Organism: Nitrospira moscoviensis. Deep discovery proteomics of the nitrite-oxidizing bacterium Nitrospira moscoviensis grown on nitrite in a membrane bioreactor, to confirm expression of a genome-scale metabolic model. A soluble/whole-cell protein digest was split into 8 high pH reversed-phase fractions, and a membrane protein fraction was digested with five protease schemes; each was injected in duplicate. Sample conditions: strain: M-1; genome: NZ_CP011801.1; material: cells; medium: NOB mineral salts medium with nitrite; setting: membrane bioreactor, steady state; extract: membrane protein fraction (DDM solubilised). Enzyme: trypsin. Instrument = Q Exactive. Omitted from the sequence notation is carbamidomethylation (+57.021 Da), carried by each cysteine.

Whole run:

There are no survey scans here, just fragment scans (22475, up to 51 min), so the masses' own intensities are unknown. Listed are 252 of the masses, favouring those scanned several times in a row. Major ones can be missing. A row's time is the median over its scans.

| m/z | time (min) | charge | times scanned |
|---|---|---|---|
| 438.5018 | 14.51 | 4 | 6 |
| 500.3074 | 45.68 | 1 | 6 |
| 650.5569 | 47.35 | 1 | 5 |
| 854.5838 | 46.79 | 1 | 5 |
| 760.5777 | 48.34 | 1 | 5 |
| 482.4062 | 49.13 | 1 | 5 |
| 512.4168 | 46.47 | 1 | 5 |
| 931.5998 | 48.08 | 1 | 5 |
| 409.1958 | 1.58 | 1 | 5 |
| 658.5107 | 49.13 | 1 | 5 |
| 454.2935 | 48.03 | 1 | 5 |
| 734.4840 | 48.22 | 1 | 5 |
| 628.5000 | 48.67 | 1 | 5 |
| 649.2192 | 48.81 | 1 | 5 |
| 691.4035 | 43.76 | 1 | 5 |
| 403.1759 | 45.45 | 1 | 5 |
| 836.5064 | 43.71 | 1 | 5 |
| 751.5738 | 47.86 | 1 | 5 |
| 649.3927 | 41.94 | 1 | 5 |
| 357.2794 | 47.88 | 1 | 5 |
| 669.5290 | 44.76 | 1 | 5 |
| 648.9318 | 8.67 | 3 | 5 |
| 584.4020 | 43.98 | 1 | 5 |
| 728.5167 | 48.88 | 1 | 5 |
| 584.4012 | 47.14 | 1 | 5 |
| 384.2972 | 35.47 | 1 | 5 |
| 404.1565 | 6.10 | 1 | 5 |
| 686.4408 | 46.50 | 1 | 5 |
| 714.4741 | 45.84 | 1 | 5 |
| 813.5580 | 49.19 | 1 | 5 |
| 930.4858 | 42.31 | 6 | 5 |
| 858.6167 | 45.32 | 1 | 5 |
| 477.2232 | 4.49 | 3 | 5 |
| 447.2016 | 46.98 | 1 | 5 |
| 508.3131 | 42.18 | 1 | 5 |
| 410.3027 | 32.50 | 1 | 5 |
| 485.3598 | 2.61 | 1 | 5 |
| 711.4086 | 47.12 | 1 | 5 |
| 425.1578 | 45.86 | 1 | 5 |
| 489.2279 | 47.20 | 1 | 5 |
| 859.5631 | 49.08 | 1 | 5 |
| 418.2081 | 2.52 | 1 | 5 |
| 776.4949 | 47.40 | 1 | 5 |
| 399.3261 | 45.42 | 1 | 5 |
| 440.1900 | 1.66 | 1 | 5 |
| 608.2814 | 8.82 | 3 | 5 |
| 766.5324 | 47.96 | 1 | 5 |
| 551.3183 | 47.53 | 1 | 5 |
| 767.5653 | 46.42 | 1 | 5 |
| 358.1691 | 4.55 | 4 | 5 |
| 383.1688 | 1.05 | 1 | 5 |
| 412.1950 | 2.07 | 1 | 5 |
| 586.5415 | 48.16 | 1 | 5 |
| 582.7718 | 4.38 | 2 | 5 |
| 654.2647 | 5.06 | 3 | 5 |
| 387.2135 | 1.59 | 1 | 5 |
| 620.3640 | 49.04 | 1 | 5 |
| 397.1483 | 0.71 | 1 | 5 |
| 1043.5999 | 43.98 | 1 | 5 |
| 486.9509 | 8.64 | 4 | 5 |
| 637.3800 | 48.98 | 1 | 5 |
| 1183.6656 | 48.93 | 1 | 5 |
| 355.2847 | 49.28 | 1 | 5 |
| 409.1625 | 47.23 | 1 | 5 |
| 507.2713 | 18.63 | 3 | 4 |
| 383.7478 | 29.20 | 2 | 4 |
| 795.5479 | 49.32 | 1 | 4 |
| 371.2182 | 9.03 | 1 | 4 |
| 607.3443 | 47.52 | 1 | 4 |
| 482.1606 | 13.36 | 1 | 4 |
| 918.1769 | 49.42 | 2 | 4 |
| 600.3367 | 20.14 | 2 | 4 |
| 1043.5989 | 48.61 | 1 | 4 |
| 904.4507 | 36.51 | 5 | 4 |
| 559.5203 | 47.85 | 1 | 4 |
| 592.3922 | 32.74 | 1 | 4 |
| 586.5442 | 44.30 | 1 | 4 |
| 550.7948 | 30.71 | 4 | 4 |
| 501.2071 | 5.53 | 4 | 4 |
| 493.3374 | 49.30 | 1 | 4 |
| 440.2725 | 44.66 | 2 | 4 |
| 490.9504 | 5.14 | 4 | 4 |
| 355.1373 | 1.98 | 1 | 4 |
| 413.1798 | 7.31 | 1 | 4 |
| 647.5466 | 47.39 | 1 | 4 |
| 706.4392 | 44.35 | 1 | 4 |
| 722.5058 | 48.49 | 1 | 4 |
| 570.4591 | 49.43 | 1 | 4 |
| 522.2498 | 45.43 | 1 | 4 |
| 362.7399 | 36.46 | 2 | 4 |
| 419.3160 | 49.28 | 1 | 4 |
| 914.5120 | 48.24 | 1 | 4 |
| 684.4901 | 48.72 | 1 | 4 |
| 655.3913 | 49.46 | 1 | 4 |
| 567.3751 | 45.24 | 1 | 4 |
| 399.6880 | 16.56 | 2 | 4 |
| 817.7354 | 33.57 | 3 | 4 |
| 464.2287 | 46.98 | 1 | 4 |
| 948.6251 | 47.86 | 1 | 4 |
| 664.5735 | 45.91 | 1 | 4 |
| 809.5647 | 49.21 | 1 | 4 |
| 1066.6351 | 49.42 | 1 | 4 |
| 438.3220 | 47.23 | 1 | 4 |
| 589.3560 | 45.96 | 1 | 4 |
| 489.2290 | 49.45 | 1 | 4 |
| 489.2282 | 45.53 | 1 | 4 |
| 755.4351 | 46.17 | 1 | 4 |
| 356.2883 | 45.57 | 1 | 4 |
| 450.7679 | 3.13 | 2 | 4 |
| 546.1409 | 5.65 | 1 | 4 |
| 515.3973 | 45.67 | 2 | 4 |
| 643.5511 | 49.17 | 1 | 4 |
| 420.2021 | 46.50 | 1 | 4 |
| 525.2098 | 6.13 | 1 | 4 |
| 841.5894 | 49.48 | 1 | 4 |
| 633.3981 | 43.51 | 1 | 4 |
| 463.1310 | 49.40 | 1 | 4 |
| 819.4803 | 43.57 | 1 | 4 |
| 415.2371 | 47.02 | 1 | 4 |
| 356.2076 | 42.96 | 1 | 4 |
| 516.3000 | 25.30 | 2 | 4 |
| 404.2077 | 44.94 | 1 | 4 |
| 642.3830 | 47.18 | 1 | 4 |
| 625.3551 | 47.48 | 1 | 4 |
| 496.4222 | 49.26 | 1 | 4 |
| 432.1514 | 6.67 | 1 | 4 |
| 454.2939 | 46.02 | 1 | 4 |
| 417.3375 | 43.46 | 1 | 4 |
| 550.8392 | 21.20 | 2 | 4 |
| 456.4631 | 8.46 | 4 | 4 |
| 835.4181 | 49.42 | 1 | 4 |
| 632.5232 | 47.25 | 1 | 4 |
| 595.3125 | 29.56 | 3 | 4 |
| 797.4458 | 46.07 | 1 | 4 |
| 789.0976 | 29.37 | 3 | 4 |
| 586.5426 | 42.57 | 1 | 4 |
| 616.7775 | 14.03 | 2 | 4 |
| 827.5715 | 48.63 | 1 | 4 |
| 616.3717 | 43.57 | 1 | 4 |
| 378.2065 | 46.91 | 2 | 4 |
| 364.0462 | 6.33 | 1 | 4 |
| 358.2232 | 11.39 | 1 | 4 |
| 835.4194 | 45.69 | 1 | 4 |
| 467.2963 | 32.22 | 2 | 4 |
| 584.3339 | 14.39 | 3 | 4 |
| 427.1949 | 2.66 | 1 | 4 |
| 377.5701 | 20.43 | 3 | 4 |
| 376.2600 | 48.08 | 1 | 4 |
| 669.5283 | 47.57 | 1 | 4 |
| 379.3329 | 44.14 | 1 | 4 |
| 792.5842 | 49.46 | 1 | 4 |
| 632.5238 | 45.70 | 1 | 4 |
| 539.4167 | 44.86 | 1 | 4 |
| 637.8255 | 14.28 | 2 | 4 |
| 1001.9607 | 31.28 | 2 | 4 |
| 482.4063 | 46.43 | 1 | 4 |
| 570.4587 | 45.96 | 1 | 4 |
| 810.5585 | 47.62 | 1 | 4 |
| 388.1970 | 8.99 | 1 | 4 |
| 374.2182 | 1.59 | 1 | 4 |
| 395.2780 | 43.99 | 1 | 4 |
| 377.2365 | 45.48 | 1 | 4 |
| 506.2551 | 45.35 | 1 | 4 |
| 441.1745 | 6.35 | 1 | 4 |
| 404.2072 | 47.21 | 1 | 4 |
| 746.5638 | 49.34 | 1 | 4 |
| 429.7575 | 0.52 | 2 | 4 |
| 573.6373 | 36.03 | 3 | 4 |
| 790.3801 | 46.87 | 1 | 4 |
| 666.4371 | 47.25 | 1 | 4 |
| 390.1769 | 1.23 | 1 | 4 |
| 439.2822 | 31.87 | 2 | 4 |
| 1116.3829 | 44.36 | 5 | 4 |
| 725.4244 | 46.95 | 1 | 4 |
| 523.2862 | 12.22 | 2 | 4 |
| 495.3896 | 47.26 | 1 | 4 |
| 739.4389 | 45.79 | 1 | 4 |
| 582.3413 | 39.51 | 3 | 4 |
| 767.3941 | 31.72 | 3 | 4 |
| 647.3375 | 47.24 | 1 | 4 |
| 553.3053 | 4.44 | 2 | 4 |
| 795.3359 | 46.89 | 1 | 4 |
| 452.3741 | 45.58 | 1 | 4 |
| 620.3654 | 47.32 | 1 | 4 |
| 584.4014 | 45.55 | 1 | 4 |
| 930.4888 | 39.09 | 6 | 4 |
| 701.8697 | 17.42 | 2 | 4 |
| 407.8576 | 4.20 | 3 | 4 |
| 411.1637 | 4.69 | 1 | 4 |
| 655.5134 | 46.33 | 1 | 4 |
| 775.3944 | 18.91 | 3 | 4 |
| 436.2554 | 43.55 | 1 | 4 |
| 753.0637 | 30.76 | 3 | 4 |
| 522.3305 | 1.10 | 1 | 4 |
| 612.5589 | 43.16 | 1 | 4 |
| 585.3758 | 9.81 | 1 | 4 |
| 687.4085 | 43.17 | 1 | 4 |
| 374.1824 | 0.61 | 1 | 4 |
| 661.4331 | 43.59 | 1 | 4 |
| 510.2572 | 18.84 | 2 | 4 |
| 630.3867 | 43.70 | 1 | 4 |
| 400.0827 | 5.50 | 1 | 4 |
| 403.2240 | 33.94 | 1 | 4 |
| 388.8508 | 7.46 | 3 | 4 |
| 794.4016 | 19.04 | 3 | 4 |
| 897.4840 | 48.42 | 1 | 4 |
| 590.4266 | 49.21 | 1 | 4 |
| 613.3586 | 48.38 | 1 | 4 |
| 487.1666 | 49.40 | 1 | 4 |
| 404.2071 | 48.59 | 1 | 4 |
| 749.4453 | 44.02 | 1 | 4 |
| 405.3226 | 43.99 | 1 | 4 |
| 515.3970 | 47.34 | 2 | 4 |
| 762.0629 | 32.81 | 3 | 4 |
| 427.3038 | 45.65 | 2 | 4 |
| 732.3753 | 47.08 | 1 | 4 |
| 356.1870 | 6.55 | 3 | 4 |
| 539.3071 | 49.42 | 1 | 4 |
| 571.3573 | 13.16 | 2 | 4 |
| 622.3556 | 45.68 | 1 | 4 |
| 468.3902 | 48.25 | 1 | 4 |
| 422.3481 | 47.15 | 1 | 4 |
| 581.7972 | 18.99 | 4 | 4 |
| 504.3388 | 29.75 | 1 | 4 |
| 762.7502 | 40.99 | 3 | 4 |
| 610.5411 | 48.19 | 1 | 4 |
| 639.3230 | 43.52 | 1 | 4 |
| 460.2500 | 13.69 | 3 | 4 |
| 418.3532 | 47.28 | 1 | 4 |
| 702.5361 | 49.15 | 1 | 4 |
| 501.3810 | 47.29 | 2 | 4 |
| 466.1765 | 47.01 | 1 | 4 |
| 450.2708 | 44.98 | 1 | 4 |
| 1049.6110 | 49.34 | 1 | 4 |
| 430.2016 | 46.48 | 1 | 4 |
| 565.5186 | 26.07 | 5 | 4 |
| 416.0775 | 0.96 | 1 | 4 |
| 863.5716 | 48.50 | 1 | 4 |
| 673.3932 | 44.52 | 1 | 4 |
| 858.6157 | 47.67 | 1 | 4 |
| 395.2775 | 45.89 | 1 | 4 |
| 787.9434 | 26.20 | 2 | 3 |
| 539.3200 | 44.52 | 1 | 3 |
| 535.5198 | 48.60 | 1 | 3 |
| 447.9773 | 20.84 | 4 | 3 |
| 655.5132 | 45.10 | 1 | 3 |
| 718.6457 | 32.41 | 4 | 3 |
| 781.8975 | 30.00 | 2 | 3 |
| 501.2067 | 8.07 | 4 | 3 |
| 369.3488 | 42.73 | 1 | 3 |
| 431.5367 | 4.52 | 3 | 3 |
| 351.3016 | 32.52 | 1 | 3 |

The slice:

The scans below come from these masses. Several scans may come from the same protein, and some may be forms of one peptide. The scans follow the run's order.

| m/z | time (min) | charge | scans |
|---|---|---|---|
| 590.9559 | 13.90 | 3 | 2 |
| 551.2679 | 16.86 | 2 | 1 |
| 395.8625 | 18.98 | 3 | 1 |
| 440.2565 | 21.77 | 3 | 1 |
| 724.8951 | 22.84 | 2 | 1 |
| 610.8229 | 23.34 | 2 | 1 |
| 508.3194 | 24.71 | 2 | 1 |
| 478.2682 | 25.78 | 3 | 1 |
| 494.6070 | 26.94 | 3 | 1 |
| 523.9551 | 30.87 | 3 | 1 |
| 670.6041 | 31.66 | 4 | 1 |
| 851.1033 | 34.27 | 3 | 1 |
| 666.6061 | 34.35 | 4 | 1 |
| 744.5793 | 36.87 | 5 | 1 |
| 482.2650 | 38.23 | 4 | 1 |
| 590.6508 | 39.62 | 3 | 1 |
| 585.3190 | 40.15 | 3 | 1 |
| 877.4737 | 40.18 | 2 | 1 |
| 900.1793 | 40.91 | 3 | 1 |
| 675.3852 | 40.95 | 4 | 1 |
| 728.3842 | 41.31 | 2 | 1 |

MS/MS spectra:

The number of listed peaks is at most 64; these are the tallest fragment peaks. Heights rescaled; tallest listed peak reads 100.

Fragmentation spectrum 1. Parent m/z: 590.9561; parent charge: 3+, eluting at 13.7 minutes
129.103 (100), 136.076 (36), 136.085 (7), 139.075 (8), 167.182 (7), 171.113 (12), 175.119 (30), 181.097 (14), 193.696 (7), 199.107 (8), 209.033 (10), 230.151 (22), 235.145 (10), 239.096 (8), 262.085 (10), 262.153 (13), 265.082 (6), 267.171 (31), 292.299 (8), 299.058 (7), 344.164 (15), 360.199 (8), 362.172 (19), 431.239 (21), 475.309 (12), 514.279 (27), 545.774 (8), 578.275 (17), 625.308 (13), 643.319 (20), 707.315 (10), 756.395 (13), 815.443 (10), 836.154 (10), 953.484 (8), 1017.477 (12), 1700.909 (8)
Peak identities: y1 (175.119); y3 (360.199); y4 (431.239); y5 (578.275); y6 (707.315); b2 (230.151); y6-CH4SO (643.319); y10-CH4SO (1017.477); GGM[+15.9949] internal (262.085); PTY-H2O internal (344.164); PTY internal (362.172); imm(Y) (136.076)
Best match: TKPTYVGGM[+15.9949]LEM[+15.9949]ANAR
Match confidence: 90%

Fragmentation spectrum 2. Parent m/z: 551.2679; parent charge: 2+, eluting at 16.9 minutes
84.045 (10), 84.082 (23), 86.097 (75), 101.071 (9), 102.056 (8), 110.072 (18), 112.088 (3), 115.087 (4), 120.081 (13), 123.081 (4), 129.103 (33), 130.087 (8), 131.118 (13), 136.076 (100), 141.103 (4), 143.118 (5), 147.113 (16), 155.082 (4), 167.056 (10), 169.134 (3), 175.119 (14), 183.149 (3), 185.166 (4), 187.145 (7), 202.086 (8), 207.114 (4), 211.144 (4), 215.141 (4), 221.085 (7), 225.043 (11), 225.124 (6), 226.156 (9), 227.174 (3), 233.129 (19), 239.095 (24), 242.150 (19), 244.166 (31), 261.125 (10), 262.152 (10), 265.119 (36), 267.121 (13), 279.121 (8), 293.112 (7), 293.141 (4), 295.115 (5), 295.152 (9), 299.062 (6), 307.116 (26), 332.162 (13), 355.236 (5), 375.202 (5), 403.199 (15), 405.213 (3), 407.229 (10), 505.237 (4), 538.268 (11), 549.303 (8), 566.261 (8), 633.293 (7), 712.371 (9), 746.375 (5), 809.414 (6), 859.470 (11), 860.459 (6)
Peak identities: y1 (147.113); y2 (244.166); y3 (407.229); y5 (549.303); y6 (712.371); y7 (809.414); y7++ (405.213); b2 (293.112); y1-H2O (129.103); y1-NH3 (130.087); y2-H2O (226.156); a2 (265.119); PYA internal (332.162); PYAA internal (403.199); PYAAY internal (566.261); imm(E-H2O) (84.045); imm(K-NH3) (84.082); imm(E) (102.056); imm(Y) (136.076)
Best match: YEPYAAYPK
Match confidence: 99%
Further peaks fit a co-eluting peptide: LQLLQQDSR (2+, m/z 550.81): y1 (175.119); b2 (242.150); y2 (262.152); b3 (355.236); y4 (505.237); y5 (633.293); y6 (746.375)

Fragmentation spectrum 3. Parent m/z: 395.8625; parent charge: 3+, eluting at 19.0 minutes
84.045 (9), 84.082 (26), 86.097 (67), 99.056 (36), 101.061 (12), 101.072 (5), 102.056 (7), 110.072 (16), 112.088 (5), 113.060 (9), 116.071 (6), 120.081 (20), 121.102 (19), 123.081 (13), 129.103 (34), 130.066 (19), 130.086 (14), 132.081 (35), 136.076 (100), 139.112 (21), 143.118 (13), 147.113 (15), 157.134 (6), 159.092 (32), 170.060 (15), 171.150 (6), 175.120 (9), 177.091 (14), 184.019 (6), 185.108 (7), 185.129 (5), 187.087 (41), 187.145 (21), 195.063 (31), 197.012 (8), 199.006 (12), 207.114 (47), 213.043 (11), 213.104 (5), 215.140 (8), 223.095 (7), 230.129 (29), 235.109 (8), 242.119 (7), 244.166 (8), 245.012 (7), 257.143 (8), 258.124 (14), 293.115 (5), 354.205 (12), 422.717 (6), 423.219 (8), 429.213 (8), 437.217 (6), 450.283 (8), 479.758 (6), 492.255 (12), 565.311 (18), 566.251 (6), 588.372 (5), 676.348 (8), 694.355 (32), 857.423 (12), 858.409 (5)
Peak identities: y1 (147.113); y3 (450.283); y4 (565.311); y5 (694.355); y6 (857.423); y6++ (429.213); b2 (258.124); y1-H2O (129.103); y1-NH3 (130.086); y5-H2O (676.348); a2 (230.129); imm(E-H2O) (84.045); imm(K-NH3) (84.082); imm(E) (102.056); imm(R-NH3) (112.088); imm(F) (120.081); imm(Y) (136.076); imm(W) (159.092)
Best match: AWAYEDRFK
Match confidence: 99%

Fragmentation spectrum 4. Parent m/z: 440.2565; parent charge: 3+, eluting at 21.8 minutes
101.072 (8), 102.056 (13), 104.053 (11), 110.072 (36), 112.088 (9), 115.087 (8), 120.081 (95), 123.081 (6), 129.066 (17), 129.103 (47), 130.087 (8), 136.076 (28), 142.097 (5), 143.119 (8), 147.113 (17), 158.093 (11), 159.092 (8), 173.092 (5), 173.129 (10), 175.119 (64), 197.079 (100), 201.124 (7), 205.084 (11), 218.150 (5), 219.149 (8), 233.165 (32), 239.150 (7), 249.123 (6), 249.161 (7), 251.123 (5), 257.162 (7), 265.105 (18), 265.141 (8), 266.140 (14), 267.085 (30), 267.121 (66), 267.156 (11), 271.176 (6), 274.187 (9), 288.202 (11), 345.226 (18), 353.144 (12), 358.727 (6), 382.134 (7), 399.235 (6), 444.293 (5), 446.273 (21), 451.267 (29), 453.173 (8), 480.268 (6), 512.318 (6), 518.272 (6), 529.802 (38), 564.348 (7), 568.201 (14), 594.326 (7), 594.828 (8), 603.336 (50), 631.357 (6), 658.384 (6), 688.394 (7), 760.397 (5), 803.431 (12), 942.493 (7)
Peak identities: y1 (175.119); y2 (274.187); y3 (345.226); y4 (446.273); y6 (688.394); y7 (803.431); y8++ (480.268); y9++ (529.802); y10++ (603.336); b5 (631.357); y1-NH3 (158.093); y2-NH3 (257.162); y8-NH3 (942.493); y10-H2O++ (594.326); y10-NH3++ (594.828); a2 (233.165); FVRD internal (518.272); imm(E) (102.056); imm(R-NH3) (112.088); imm(F) (120.081)
Best match: IFVRDLETAVR
Match confidence: 99%
Further peaks fit a co-eluting peptide: DEHADVSLYLR (3+, m/z 439.89): y2 (288.202); b3 (382.134); y3 (451.267); b4 (453.173); y4 (564.348); b5 (568.201)

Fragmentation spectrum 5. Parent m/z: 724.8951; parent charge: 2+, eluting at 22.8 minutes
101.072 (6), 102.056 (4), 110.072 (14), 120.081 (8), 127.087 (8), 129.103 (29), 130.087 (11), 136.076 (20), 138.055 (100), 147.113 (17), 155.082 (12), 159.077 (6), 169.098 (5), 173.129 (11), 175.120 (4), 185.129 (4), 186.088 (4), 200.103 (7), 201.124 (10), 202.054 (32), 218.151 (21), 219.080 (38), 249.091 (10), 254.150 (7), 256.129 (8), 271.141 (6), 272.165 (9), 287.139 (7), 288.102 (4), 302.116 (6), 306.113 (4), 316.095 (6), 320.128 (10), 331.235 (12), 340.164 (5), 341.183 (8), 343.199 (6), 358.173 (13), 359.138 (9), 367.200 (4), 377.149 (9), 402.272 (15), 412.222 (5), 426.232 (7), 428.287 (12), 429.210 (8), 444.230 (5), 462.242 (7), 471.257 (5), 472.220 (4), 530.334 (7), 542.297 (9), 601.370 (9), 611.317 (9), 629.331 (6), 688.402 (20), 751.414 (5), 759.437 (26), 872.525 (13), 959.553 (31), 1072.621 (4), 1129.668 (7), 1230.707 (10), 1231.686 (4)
Peak identities: y1 (147.113); y2 (218.151); y3 (331.235); y4 (402.272); y5 (530.334); y6 (601.370); y7 (688.402); y8 (759.437); y9 (872.525); y10 (959.553); y12 (1129.668); y13 (1230.707); b2 (219.080); b3 (320.128); b4 (377.149); y1-H2O (129.103); y1-NH3 (130.087); y2-NH3 (201.124); b2-CH4SO (155.082); b3-CH4SO (256.129); b3-H2O (302.116); b4-H2O (359.138); b5-H2O (472.220); AQA internal (271.141); M[+15.9949]TG-H2O internal (288.102); M[+15.9949]TG internal (306.113); LASA internal (343.199); ASAQ internal (358.173); imm(Q) (101.072)
Best match: AM[+15.9949]TGLSLASAQAIAK
Match confidence: 99%

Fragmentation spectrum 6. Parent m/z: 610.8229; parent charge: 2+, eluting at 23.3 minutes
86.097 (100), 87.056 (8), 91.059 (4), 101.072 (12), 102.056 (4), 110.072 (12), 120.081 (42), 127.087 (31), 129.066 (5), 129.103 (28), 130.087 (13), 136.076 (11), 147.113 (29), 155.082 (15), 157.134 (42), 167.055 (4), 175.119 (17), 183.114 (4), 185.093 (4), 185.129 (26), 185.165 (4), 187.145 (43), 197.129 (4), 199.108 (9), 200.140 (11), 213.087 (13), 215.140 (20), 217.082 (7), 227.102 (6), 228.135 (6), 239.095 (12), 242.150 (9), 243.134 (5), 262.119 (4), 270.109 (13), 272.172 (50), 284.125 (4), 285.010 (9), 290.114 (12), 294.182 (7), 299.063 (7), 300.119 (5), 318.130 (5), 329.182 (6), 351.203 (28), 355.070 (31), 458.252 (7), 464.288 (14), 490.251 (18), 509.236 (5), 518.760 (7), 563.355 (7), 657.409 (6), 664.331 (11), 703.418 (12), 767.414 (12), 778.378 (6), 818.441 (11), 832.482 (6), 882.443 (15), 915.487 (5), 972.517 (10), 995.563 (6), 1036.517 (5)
Peak identities: y1 (147.113); y2 (294.182); y3 (351.203); y4 (464.288); y5 (563.355); y7 (767.414); y8 (882.443); y9++ (490.251); y10 (1036.517); y10++ (518.760); b2 (185.129); b3 (242.150); y1-H2O (129.103); y1-NH3 (130.087); y7-CH4SO (703.418); y8-CH4SO (818.441); y9-CH4SO++ (458.252); y10-CH4SO (972.517); a2 (157.134); AG-CO internal (101.072); GP-CO internal (127.087); AG internal (129.066); GP internal (155.082); PD-CO internal (185.093); PD internal (213.087); GPD internal (270.109); imm(L/I) (86.097); imm(F) (120.081)
Best match: LAGPDGM[+15.9949]VIGFK
Match confidence: 99%

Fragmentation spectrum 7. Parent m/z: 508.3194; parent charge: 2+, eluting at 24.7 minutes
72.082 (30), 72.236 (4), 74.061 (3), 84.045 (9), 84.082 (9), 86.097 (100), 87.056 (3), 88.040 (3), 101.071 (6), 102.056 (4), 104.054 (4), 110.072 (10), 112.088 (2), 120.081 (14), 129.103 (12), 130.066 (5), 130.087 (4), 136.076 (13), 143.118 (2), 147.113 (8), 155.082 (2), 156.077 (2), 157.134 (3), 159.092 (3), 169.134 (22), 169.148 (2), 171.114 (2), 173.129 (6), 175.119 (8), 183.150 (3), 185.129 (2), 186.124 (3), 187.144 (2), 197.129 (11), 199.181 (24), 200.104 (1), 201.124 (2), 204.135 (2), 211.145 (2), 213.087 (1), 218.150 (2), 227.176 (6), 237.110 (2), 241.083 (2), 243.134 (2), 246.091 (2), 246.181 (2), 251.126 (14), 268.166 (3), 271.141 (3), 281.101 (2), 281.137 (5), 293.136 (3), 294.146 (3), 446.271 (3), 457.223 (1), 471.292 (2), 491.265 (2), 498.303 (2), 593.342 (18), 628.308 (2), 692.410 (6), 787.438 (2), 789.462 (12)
Peak identities: y1 (175.119); y4 (446.271); y5 (593.342); y6 (692.410); y7 (789.462); b2 (227.176); a2 (199.181); PV-CO internal (169.134); TV-CO internal (173.129); IP-CO internal (183.150); PV internal (197.129); TV internal (201.124); IP internal (211.145); imm(V) (72.082); imm(T) (74.061); imm(L/I) (86.097); imm(R-NH3) (112.088); imm(F) (120.081)
Best match: IIPVFATVR
Match confidence: 99%

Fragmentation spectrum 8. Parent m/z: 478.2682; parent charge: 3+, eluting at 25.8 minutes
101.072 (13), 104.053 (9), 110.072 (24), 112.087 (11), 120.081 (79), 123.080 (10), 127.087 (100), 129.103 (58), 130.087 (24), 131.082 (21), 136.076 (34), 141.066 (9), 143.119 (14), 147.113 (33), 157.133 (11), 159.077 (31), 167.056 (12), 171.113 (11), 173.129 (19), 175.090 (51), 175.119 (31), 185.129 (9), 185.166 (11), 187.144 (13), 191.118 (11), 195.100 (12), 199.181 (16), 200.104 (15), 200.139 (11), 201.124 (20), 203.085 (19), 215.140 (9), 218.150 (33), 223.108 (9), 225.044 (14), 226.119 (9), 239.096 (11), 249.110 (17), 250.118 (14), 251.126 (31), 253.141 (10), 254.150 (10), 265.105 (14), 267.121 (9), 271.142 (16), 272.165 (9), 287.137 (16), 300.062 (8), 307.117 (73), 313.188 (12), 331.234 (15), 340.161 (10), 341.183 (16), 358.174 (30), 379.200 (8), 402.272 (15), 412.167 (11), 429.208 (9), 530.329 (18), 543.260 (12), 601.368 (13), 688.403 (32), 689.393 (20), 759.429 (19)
Compared with scan 5, this peptide measures about 15.99 Da lighter. Recurring here: that scan's y1, y2, y3, y4, y5, y6 and y7. Shifted by that mass: that scan's b2 to 203.085.
Peak identities: y1 (147.113); y2 (218.150); y3 (331.234); y4 (402.272); y5 (530.329); y6 (601.368); y7 (688.403); b2 (203.085); y1-H2O (129.103); y1-NH3 (130.087); y2-H2O (200.139); y2-NH3 (201.124); b6-H2O (543.260); a2 (175.090); AQA internal (271.142); SAQ internal (287.137); QAI internal (313.188); ASAQ internal (358.174); imm(Q) (101.072); imm(M) (104.053)
Best match: AMTGLSLASAQAIAK
Match confidence: 99%

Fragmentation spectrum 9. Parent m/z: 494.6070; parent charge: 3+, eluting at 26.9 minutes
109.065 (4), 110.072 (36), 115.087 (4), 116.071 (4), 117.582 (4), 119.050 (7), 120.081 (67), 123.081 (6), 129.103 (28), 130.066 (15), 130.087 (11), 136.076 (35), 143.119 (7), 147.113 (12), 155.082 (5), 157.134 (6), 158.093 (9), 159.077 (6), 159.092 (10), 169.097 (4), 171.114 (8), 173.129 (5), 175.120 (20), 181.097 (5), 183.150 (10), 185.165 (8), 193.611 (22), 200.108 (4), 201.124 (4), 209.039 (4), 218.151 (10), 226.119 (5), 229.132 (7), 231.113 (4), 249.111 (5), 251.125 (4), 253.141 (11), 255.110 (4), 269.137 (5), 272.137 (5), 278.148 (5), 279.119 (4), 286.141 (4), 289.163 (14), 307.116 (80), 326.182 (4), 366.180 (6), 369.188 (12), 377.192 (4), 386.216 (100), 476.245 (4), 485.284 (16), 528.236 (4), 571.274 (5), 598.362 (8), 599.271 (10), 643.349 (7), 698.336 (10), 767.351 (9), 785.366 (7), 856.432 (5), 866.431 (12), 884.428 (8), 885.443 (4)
Peak identities: y1 (175.120); y3 (289.163); y4 (386.216); y4++ (193.611); y5 (485.284); y6 (598.362); b4 (528.236); b5 (599.271); b6 (698.336); b7 (785.366); b8 (884.428); y1-NH3 (158.093); y3-NH3 (272.137); y4-NH3 (369.188); b7-H2O (767.351); b8-H2O (866.431); AV-CO internal (143.119); PG internal (155.082); AV internal (171.114); imm(H) (110.072); imm(F) (120.081); imm(W) (159.092)
Best match: FGWHAVSVIVPGGR
Match confidence: 99%

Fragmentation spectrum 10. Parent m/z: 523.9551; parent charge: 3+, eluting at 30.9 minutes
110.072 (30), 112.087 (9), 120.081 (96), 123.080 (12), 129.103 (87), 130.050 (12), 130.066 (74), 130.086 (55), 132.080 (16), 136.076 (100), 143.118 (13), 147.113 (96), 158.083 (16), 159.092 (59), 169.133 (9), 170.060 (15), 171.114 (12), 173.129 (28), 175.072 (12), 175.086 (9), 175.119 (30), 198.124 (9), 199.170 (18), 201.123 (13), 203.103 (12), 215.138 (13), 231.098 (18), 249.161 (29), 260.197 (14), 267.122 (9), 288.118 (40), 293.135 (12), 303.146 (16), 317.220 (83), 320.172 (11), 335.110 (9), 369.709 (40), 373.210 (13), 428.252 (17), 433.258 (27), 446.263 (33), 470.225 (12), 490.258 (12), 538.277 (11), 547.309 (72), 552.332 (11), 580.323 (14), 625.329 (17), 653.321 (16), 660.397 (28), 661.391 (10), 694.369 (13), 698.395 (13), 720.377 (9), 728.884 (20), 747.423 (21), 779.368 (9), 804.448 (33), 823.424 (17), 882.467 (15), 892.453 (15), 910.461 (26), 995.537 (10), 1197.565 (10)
Peak identities: y1 (147.113); y2 (260.197); y3 (317.220); y4 (446.263); y5 (547.309); y6 (660.397); y7 (747.423); y8 (804.448); y12++ (728.884); b3 (433.258); b4 (580.323); b6 (823.424); b7 (910.461); y1-H2O (129.103); y1-NH3 (130.086); y4-H2O (428.252); y12-NH3++ (720.377); b7-H2O (892.453); a2 (249.161); a4 (552.332); a7 (882.467); GL-CO internal (143.118); GL internal (171.114); SL-CO internal (173.129); SL internal (201.123); TE-CO internal (203.103); LT internal (215.138); TE internal (231.098); TEG internal (288.118); YR internal (320.172); RFW internal (490.258); YRFW internal (653.321); imm(R-NH3) (112.087); imm(F) (120.081); imm(Y) (136.076); imm(W) (159.092)
Best match: LYRFWGSLTEGLK
Match confidence: 99%

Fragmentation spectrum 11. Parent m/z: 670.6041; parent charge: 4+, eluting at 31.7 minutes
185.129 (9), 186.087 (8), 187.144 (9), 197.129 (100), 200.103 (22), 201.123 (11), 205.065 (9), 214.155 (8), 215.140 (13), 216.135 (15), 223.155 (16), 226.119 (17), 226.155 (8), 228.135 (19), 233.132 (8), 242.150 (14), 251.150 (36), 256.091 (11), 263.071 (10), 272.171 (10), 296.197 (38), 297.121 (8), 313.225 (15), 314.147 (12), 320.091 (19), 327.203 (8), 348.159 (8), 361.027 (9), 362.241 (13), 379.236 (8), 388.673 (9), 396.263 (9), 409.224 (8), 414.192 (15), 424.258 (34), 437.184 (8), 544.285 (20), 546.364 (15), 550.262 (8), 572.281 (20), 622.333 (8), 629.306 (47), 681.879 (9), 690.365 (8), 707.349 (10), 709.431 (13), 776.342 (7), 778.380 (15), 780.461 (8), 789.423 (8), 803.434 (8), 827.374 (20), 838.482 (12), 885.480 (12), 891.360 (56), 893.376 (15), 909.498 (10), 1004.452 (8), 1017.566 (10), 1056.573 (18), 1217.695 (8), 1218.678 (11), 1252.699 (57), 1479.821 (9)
Peak identities: y3 (362.241); y5 (546.364); y6 (709.431); y7 (780.461); y8 (909.498); y9 (1056.573); y11 (1252.699); y13 (1479.821); y15++ (838.482); b2 (251.150); b4 (409.224); b5 (572.281); b6 (629.306); b7 (776.342); b7++ (388.673); b8 (891.360); b9 (1004.452); y12-H2O++ (681.879); b8-CH4SO (827.374); b8-H2O++ (437.184); a2 (223.155); a5 (544.285); PVV internal (296.197); GM[+15.9949]D internal (320.091); VVQ internal (327.203); FEA internal (348.159); PVVQ internal (424.258)
Best match: HLTGYGM[+15.9949]DLPVVQPVFEAYAISKK
Match confidence: 99%

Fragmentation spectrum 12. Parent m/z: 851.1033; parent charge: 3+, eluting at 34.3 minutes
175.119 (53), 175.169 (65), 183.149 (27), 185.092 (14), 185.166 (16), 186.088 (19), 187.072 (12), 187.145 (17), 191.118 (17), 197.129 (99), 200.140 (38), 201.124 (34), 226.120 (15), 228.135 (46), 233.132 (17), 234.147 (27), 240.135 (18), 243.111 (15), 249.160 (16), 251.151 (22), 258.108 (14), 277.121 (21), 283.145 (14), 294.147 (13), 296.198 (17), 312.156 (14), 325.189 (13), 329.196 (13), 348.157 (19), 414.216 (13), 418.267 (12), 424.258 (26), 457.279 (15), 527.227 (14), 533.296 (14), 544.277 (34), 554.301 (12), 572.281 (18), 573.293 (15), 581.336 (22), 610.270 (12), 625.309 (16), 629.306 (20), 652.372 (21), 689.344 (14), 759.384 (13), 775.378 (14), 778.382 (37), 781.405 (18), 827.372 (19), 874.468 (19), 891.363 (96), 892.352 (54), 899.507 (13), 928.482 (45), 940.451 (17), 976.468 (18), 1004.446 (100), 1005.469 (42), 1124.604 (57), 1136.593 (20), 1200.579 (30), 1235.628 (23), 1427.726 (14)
Compared with scan 11, the neutral mass is about 128.10 Da lighter. Recurring here: scan 11's b2, b5, b6, b8 and b9. Moved by the same mass: scan 11's y3 to 234.147 (y2 here), y5 to 418.267 (y4 here), y6 to 581.336 (y5 here), y7 to 652.372 (y6 here), y8 to 781.405 (y7 here).
Peak identities: y2 (234.147); y4 (418.267); y5 (581.336); y6 (652.372); y7 (781.405); y8 (928.482); y10 (1124.604); b2 (251.151); b5 (572.281); b6 (629.306); b8 (891.363); b9 (1004.446); b11 (1200.579); b13 (1427.726); y4-NH3++ (201.124); y10-NH3++ (554.301); y11-NH3 (1235.628); b8-CH4SO (827.372); b9-CH4SO (940.451); PVV internal (296.198); VQP internal (325.189); FEA internal (348.157); PVVQ internal (424.258); PVFEA internal (544.277)
Best match: HLTGYGM[+15.9949]DLPVVQPVFEAYAISK
Match confidence: 99%

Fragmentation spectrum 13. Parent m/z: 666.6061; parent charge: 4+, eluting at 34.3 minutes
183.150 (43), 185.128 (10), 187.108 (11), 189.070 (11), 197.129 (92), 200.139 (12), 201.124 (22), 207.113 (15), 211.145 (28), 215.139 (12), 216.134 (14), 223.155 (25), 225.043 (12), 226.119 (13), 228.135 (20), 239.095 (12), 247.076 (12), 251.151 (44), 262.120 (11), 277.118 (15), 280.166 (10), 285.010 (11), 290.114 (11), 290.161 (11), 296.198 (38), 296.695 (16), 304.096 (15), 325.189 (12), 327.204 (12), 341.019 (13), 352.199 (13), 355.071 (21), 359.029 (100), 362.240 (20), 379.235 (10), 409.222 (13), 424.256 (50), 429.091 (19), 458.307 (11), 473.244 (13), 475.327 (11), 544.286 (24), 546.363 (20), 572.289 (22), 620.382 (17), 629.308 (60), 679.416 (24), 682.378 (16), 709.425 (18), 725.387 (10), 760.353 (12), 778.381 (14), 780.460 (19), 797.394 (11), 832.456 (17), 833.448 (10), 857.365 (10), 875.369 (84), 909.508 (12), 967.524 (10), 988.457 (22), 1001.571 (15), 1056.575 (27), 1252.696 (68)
Compared with scan 11, this peptide measures about 15.99 Da lighter. Recurring here: that scan's b6, y3, y5, y6, y7, y8, y9 and y11. Moved by the same mass: scan 11's b7 to 760.353, b8 to 875.369, b9 to 988.457.
Peak identities: y3 (362.240); y4 (475.327); y5 (546.363); y6 (709.425); y7 (780.460); y8 (909.508); y9 (1056.575); y11 (1252.696); b2 (251.151); b3 (352.199); b4 (409.222); b5 (572.289); b6 (629.308); b7 (760.353); b8 (875.369); b9 (988.457); y12-NH3++ (682.378); b8-H2O (857.365); a2 (223.155); a5 (544.286); PVV internal (296.198); GMD internal (304.096); VQP internal (325.189); VVQ internal (327.204); PVVQ internal (424.256); PVFE internal (473.244); PVVQPV internal (620.382)
Best match: HLTGYGMDLPVVQPVFEAYAISKK
Match confidence: 99%

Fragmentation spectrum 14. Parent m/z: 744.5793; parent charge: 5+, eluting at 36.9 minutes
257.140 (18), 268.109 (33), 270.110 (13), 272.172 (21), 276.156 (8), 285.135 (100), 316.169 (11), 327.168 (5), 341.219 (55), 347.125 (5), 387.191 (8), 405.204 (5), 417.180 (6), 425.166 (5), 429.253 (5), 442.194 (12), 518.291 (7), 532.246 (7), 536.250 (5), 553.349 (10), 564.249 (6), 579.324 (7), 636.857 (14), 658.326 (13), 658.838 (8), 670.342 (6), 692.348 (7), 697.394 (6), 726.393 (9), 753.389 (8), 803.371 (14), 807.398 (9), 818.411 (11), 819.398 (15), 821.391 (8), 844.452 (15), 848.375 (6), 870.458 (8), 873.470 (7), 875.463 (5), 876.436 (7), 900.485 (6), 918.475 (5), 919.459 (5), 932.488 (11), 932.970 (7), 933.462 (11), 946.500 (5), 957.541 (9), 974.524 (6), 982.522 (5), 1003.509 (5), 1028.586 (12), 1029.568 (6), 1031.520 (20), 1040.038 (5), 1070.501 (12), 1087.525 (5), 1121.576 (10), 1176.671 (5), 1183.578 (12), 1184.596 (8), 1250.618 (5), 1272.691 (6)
Peak identities: y2 (276.156); y3 (405.204); y4 (518.291); y6 (818.411); y8 (1070.501); y9 (1183.578); y13++ (819.398); y15++ (932.488); b2 (285.135); b7 (848.375); b11++ (658.326); y3-H2O (387.191); y15-CH4SO++ (900.485); y21-NH3++ (1250.618); b9-H2O (1087.525); b16-H2O++ (919.459); a2 (257.140); PGD internal (270.110); PQT internal (327.168); PGDF internal (417.180); PQTD internal (442.194); PGDFF internal (564.249); PGDFFK internal (692.348)
Best match: FHPGDFFKEPLPQTDVLIM[+15.9949]GHILHDWNLEEK
Match confidence: 90%

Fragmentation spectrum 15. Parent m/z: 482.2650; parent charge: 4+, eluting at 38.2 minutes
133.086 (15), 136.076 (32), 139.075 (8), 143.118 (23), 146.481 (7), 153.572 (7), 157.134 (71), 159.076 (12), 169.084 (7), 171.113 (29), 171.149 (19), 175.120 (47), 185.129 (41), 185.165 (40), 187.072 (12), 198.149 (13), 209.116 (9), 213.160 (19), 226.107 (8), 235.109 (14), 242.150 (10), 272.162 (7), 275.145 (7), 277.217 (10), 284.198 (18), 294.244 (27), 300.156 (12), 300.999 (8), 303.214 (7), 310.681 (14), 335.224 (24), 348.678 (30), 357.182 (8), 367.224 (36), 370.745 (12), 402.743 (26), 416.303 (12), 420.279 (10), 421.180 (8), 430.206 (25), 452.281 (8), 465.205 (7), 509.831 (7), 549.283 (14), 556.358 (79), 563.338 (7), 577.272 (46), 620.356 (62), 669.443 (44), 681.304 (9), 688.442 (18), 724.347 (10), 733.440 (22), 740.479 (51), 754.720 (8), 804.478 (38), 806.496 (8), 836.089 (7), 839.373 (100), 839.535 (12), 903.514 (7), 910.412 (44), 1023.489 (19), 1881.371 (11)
Peak identities: y1 (175.120); y2 (303.214); y3 (416.303); y4 (563.338); y5 (620.356); y5++ (310.681); y6 (733.440); y6++ (367.224); y7 (804.478); y7++ (402.743); y8++ (452.281); b2 (159.076); b4 (430.206); b5 (577.272); b6 (724.347); b7 (839.373); b8 (910.412); b9 (1023.489); y5-CH4SO (556.358); y6-CH4SO (669.443); y6-CH4SO++ (335.224); y7-CH4SO (740.479); y7-CH4SO++ (370.745); y8-CH4SO++ (420.279); a5 (549.283); ALG internal (242.150); ALV internal (284.198); DAL internal (300.156)
Best match: SARDFFDALVALGM[+15.9949]LKR
Match confidence: 99%

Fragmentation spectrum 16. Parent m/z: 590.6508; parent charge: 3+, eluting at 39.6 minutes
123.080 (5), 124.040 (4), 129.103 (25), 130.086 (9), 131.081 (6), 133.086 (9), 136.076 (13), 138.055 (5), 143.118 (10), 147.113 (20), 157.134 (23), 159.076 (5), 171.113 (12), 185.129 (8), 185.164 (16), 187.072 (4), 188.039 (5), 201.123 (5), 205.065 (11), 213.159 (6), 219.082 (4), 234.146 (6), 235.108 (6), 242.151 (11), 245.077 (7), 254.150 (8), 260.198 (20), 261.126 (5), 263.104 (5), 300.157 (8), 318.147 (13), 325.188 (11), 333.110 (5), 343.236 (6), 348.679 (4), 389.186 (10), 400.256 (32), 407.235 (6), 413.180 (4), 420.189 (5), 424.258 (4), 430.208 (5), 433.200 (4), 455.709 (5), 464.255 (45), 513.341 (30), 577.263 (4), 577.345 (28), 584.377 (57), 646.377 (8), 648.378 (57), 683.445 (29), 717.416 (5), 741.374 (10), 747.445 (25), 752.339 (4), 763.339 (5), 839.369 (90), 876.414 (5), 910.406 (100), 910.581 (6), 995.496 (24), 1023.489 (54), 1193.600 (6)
Compared with scan 15, the neutral mass is about 156.10 Da lighter. Recurring here: scan 15's b2, b4, b7, b8 and b9. Shifted by that mass: that scan's y2 to 147.113 (y1 here), y3 to 260.198 (y2 here), y4 to 407.235 (y3 here), y5 to 464.255 (y4 here), y6 to 577.345 (y5 here).
Peak identities: y1 (147.113); y2 (260.198); y3 (407.235); y4 (464.255); y5 (577.345); y6 (648.378); y7 (747.445); b2 (159.076); b4 (430.208); b7 (839.369); b7++ (420.189); b8 (910.406); b8++ (455.709); b9 (1023.489); b11 (1193.600); y1-H2O (129.103); y1-NH3 (130.086); y3-CH4SO (343.236); y4-CH4SO (400.256); y5-CH4SO (513.341); y6-CH4SO (584.377); y7-CH4SO (683.445); b4-NH3 (413.180); a2 (131.081); a9 (995.496); VA-CO internal (143.118); AL-CO internal (157.134); VA internal (171.113); AL internal (185.129); LV-CO internal (185.164); DA internal (187.072); GM[+15.9949] internal (205.065); LV internal (213.159); DF-CO internal (235.108); ALG internal (242.151); M[+15.9949]L internal (261.126); DF internal (263.104); DAL internal (300.157); LGM[+15.9949] internal (318.147); ALGM[+15.9949] internal (389.186)
Best match: SARDFFDALVALGM[+15.9949]LK
Match confidence: 99%

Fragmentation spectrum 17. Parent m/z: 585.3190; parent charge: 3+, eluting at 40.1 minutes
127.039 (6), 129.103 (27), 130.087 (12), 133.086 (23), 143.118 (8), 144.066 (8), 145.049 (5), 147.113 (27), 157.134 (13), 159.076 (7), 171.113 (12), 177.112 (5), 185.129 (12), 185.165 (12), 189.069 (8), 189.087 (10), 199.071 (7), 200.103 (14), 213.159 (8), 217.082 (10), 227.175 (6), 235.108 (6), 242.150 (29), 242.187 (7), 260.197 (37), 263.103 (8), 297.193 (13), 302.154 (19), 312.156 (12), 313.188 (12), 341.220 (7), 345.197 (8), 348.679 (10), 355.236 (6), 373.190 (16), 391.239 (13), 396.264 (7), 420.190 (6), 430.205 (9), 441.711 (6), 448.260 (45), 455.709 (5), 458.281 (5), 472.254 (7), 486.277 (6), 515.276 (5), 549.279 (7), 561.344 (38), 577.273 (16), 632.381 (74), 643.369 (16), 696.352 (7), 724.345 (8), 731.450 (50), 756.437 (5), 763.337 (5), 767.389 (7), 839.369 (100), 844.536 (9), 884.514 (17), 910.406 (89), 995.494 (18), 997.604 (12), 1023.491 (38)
Against scan 16, the neutral mass is about 16.00 Da lighter. Recurring here: scan 16's b4, b7, b7++, b8, b8++, b9, y1 and y2. Moved by the same mass: scan 16's y3 to 391.239, y4 to 448.260, y5 to 561.344, y6 to 632.381, y7 to 731.450.
Peak identities: y1 (147.113); y2 (260.197); y3 (391.239); y4 (448.260); y5 (561.344); y6 (632.381); y7 (731.450); y8 (844.536); b2 (159.076); b4 (430.205); b5 (577.273); b6 (724.345); b7 (839.369); b7++ (420.190); b8 (910.406); b8++ (455.709); b9 (1023.491); y1-H2O (129.103); y1-NH3 (130.087); y2-H2O (242.187); a5 (549.279); a6 (696.352); a9 (995.494); VA-CO internal (143.118); AL-CO internal (157.134); VA internal (171.113); AL internal (185.129); LV-CO internal (185.165); GM internal (189.069); LV internal (213.159); DF-CO internal (235.108); ALG internal (242.150); DF internal (263.103); LGM internal (302.154); VALG internal (341.220); ALVA internal (355.236); ALGM internal (373.190)
Best match: SARDFFDALVALGMLK
Match confidence: 99%

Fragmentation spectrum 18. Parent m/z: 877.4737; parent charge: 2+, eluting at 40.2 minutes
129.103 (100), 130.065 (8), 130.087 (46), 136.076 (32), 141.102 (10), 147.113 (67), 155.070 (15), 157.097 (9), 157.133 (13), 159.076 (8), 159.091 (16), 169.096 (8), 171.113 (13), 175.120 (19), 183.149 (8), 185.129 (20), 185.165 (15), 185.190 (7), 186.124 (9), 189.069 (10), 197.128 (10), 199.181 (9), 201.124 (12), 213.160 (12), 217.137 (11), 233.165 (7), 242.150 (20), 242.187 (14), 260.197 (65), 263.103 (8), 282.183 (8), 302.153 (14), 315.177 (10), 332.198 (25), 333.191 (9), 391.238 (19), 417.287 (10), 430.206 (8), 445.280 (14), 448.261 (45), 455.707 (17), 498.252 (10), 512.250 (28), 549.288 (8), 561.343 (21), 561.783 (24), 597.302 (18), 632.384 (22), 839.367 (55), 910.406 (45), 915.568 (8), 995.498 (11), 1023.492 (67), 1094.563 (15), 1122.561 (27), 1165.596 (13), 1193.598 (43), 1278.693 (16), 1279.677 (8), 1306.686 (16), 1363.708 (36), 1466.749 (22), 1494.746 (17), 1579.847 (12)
Same neutral mass as scan 17, at another charge and at about the same time. Shared peaks include that scan's b8++, b9, y1, y2, y3, y4, y5 and y6.
Peak identities: y1 (147.113); y2 (260.197); y3 (391.238); y4 (448.261); y5 (561.343); y6 (632.384); y9 (915.568); b2 (159.076); b3 (315.177); b4 (430.206); b7 (839.367); b8 (910.406); b8++ (455.707); b9 (1023.492); b9++ (512.250); b10 (1122.561); b10++ (561.783); b11 (1193.598); b11++ (597.302); b12 (1306.686); b13 (1363.708); b14 (1494.746); y1-H2O (129.103); y1-NH3 (130.087); y2-H2O (242.187); a9 (995.498); a10 (1094.563); a11 (1165.596); a12 (1278.693); a14 (1466.749); AL-CO internal (157.133); VA internal (171.113); AL internal (185.129); LV-CO internal (185.165); GM internal (189.069); LV internal (213.160); ALG internal (242.150); DF internal (263.103); LGM internal (302.153)
Best match: SARDFFDALVALGMLK
Match confidence: 99%

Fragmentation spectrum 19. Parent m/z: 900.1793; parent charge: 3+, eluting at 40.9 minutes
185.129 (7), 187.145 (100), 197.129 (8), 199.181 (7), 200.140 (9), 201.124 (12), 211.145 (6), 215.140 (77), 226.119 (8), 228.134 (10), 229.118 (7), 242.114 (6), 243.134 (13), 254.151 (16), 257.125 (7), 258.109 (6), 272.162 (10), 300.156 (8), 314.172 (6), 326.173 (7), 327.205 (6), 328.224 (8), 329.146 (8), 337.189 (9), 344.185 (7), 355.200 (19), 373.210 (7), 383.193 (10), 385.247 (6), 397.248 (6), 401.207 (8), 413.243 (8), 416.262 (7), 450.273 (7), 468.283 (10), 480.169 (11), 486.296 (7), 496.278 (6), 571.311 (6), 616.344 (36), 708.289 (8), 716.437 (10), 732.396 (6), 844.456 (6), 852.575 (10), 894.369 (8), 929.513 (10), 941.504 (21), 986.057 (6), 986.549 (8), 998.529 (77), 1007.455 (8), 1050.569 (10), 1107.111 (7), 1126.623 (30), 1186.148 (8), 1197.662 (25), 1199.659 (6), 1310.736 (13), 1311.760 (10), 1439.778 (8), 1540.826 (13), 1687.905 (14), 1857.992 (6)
Peak identities: y3 (416.262); y5 (616.344); y7 (844.456); y8 (941.504); y9 (998.529); y10 (1126.623); y11 (1197.662); y12 (1310.736); y13 (1439.778); y14 (1540.826); y15 (1687.905); y17 (1857.992); y17++ (929.513); y18++ (986.057); y19++ (1050.569); y20++ (1107.111); y22++ (1186.148); b2 (215.140); b3 (328.224); b5 (486.296); y5-NH3++ (300.156); b2-H2O (197.129); b4-H2O (397.248); b5-H2O (468.283); a2 (187.145); AI internal (185.129); AK internal (200.140); LS internal (201.124); PL internal (211.145); LD internal (229.118); IE internal (243.134); LSA-H2O internal (254.151); EQ internal (258.109); LSA internal (272.162); AIE internal (314.172); PLD internal (326.173); AEQ internal (329.146); TEL internal (344.185); GPLD internal (383.193); LLSA internal (385.247); SAIE internal (401.207); IELG internal (413.243)
Best match: TLLSAIELGLFTELAKGPLDAEQLR
Match confidence: 99%

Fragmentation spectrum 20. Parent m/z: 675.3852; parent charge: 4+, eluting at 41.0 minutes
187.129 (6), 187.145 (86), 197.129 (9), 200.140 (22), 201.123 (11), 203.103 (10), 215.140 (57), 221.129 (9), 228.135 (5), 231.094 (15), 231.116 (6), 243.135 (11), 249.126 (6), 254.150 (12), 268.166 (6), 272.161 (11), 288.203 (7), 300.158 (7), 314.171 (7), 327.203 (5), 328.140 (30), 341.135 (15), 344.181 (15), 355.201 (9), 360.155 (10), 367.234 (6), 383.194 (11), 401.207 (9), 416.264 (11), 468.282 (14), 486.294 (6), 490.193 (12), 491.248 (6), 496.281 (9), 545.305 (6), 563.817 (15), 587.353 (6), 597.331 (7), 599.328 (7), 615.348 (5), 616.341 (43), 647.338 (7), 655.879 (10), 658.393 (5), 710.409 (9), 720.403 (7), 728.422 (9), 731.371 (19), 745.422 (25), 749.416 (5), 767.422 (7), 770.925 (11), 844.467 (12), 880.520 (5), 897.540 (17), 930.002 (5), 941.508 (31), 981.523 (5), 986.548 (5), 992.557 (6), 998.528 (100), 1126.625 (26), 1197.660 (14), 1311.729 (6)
Same neutral mass as scan 19, at another charge and at about the same time. Shared peaks include scan 19's b2, b5, y3, y5, y8, y9, y10 and y11.
Peak identities: y2 (288.203); y3 (416.264); y4 (545.305); y5 (616.341); y6 (731.371); y8 (941.508); y9 (998.528); y10 (1126.625); y10++ (563.817); y11 (1197.660); y11++ (599.328); y12++ (655.879); y13++ (720.403); y14++ (770.925); b2 (215.140); b5 (486.294); b7 (728.422); y5-NH3++ (300.158); b2-H2O (197.129); b5-H2O (468.282); b7-H2O (710.409); b9-H2O (880.520); a2 (187.145); AK internal (200.140); LS internal (201.123); FT-CO internal (221.129); IE internal (243.135); FT internal (249.126); LSA-H2O internal (254.150); GPL internal (268.166); LSA internal (272.161); AIE internal (314.171); TEL internal (344.181); GPLD internal (383.194); SAIE internal (401.207); LFTE internal (491.248)
Best match: TLLSAIELGLFTELAKGPLDAEQLR
Match confidence: 99%

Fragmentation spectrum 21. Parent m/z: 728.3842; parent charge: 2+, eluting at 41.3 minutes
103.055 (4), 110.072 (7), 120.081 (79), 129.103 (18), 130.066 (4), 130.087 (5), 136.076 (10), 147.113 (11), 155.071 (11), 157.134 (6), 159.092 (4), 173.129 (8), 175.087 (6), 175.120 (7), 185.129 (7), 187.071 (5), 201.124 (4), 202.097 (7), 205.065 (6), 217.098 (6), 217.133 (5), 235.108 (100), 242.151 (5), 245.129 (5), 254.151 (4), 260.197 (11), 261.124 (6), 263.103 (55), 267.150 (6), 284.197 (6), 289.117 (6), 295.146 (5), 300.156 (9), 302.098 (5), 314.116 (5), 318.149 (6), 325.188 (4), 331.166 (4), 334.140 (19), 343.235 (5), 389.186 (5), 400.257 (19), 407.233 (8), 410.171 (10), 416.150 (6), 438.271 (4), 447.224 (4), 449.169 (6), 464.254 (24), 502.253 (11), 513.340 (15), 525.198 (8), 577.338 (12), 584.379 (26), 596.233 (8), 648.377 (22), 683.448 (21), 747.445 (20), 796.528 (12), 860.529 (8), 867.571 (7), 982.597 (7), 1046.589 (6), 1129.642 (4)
Against scan 16, this peptide measures about 314.18 Da lighter. Recurring here: scan 16's y1, y2, y3, y4, y5, y6 and y7. Shifted by that mass: scan 16's b7 to 525.198 (b4 here), b8 to 596.233 (b5 here).
Peak identities: y1 (147.113); y2 (260.197); y3 (407.233); y4 (464.254); y5 (577.338); y6 (648.377); y7 (747.445); y8 (860.529); y10 (1046.589); b2 (263.103); b3 (410.171); b4 (525.198); b5 (596.233); y1-H2O (129.103); y1-NH3 (130.087); y3-CH4SO (343.235); y4-CH4SO (400.257); y4-NH3 (447.224); y5-CH4SO (513.340); y6-CH4SO (584.379); y7-CH4SO (683.448); y8-CH4SO (796.528); y9-CH4SO (867.571); y10-CH4SO (982.597); a2 (235.108); AL-CO internal (157.134); AL internal (185.129); DA internal (187.071); GM[+15.9949] internal (205.065); ALG internal (242.151); FF-CO internal (267.150); ALV internal (284.197); FF internal (295.146); DAL internal (300.156); LGM[+15.9949] internal (318.149); FDA internal (334.140); ALGM[+15.9949] internal (389.186); imm(F) (120.081)
Best match: DFFDALVALGM[+15.9949]LK
Match confidence: 99%

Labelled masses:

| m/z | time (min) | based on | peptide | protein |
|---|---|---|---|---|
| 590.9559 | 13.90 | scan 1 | TKPTYVGGM[+15.9949]LEM[+15.9949]ANAR | tcmO |
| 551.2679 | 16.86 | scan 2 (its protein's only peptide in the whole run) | YEPYAAYPK | nuoD (rests on one peptide) |
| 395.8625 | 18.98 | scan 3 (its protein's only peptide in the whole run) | AWAYEDRFK | Uncharacterized protein (A0A0K2GG25) (rests on one peptide) |
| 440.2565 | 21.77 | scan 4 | IFVRDLETAVR | glnB |
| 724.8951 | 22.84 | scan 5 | AM[+15.9949]TGLSLASAQAIAK | tcmO |
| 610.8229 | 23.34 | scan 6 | LAGPDGM[+15.9949]VIGFK | tcmO |
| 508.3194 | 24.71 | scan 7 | IIPVFATVR | glnD |
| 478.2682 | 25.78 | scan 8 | AMTGLSLASAQAIAK | tcmO |
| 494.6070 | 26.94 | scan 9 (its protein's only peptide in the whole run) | FGWHAVSVIVPGGR | IrrE N-terminal-like domain-containing protein (A0A0K2GEG0) (rests on one peptide) |
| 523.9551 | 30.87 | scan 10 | LYRFWGSLTEGLK | tcmO |
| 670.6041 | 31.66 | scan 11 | HLTGYGM[+15.9949]DLPVVQPVFEAYAISKK | tcmO |
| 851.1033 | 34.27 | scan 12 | HLTGYGM[+15.9949]DLPVVQPVFEAYAISK | tcmO |
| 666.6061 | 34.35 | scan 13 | HLTGYGMDLPVVQPVFEAYAISKK | tcmO |
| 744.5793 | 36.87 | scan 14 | FHPGDFFKEPLPQTDVLIM[+15.9949]GHILHDWNLEEK | tcmO |
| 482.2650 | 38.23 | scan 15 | SARDFFDALVALGM[+15.9949]LKR | tcmO |
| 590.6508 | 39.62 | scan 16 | SARDFFDALVALGM[+15.9949]LK | tcmO |
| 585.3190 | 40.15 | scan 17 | SARDFFDALVALGMLK | tcmO |
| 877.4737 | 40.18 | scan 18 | SARDFFDALVALGMLK | tcmO |
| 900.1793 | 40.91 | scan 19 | TLLSAIELGLFTELAKGPLDAEQLR | tcmO |
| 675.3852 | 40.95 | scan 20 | TLLSAIELGLFTELAKGPLDAEQLR | tcmO |
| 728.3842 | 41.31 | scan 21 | DFFDALVALGM[+15.9949]LK | tcmO |

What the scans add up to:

- Scans 1, 5, 6, 8, 10, 11, 12, 13, 14, 15, 16, 17, 18, 19, 20 and 21: 11 peptides of Tetracenomycin polyketide synthesis 8-O-methyl transferase TcmO (tcmO, A0A0K2GC41). These scans cover residues 23-47, 56-72, 90-118, 149-163, 193-216, 223-253 and 326-337 of its 337 residues.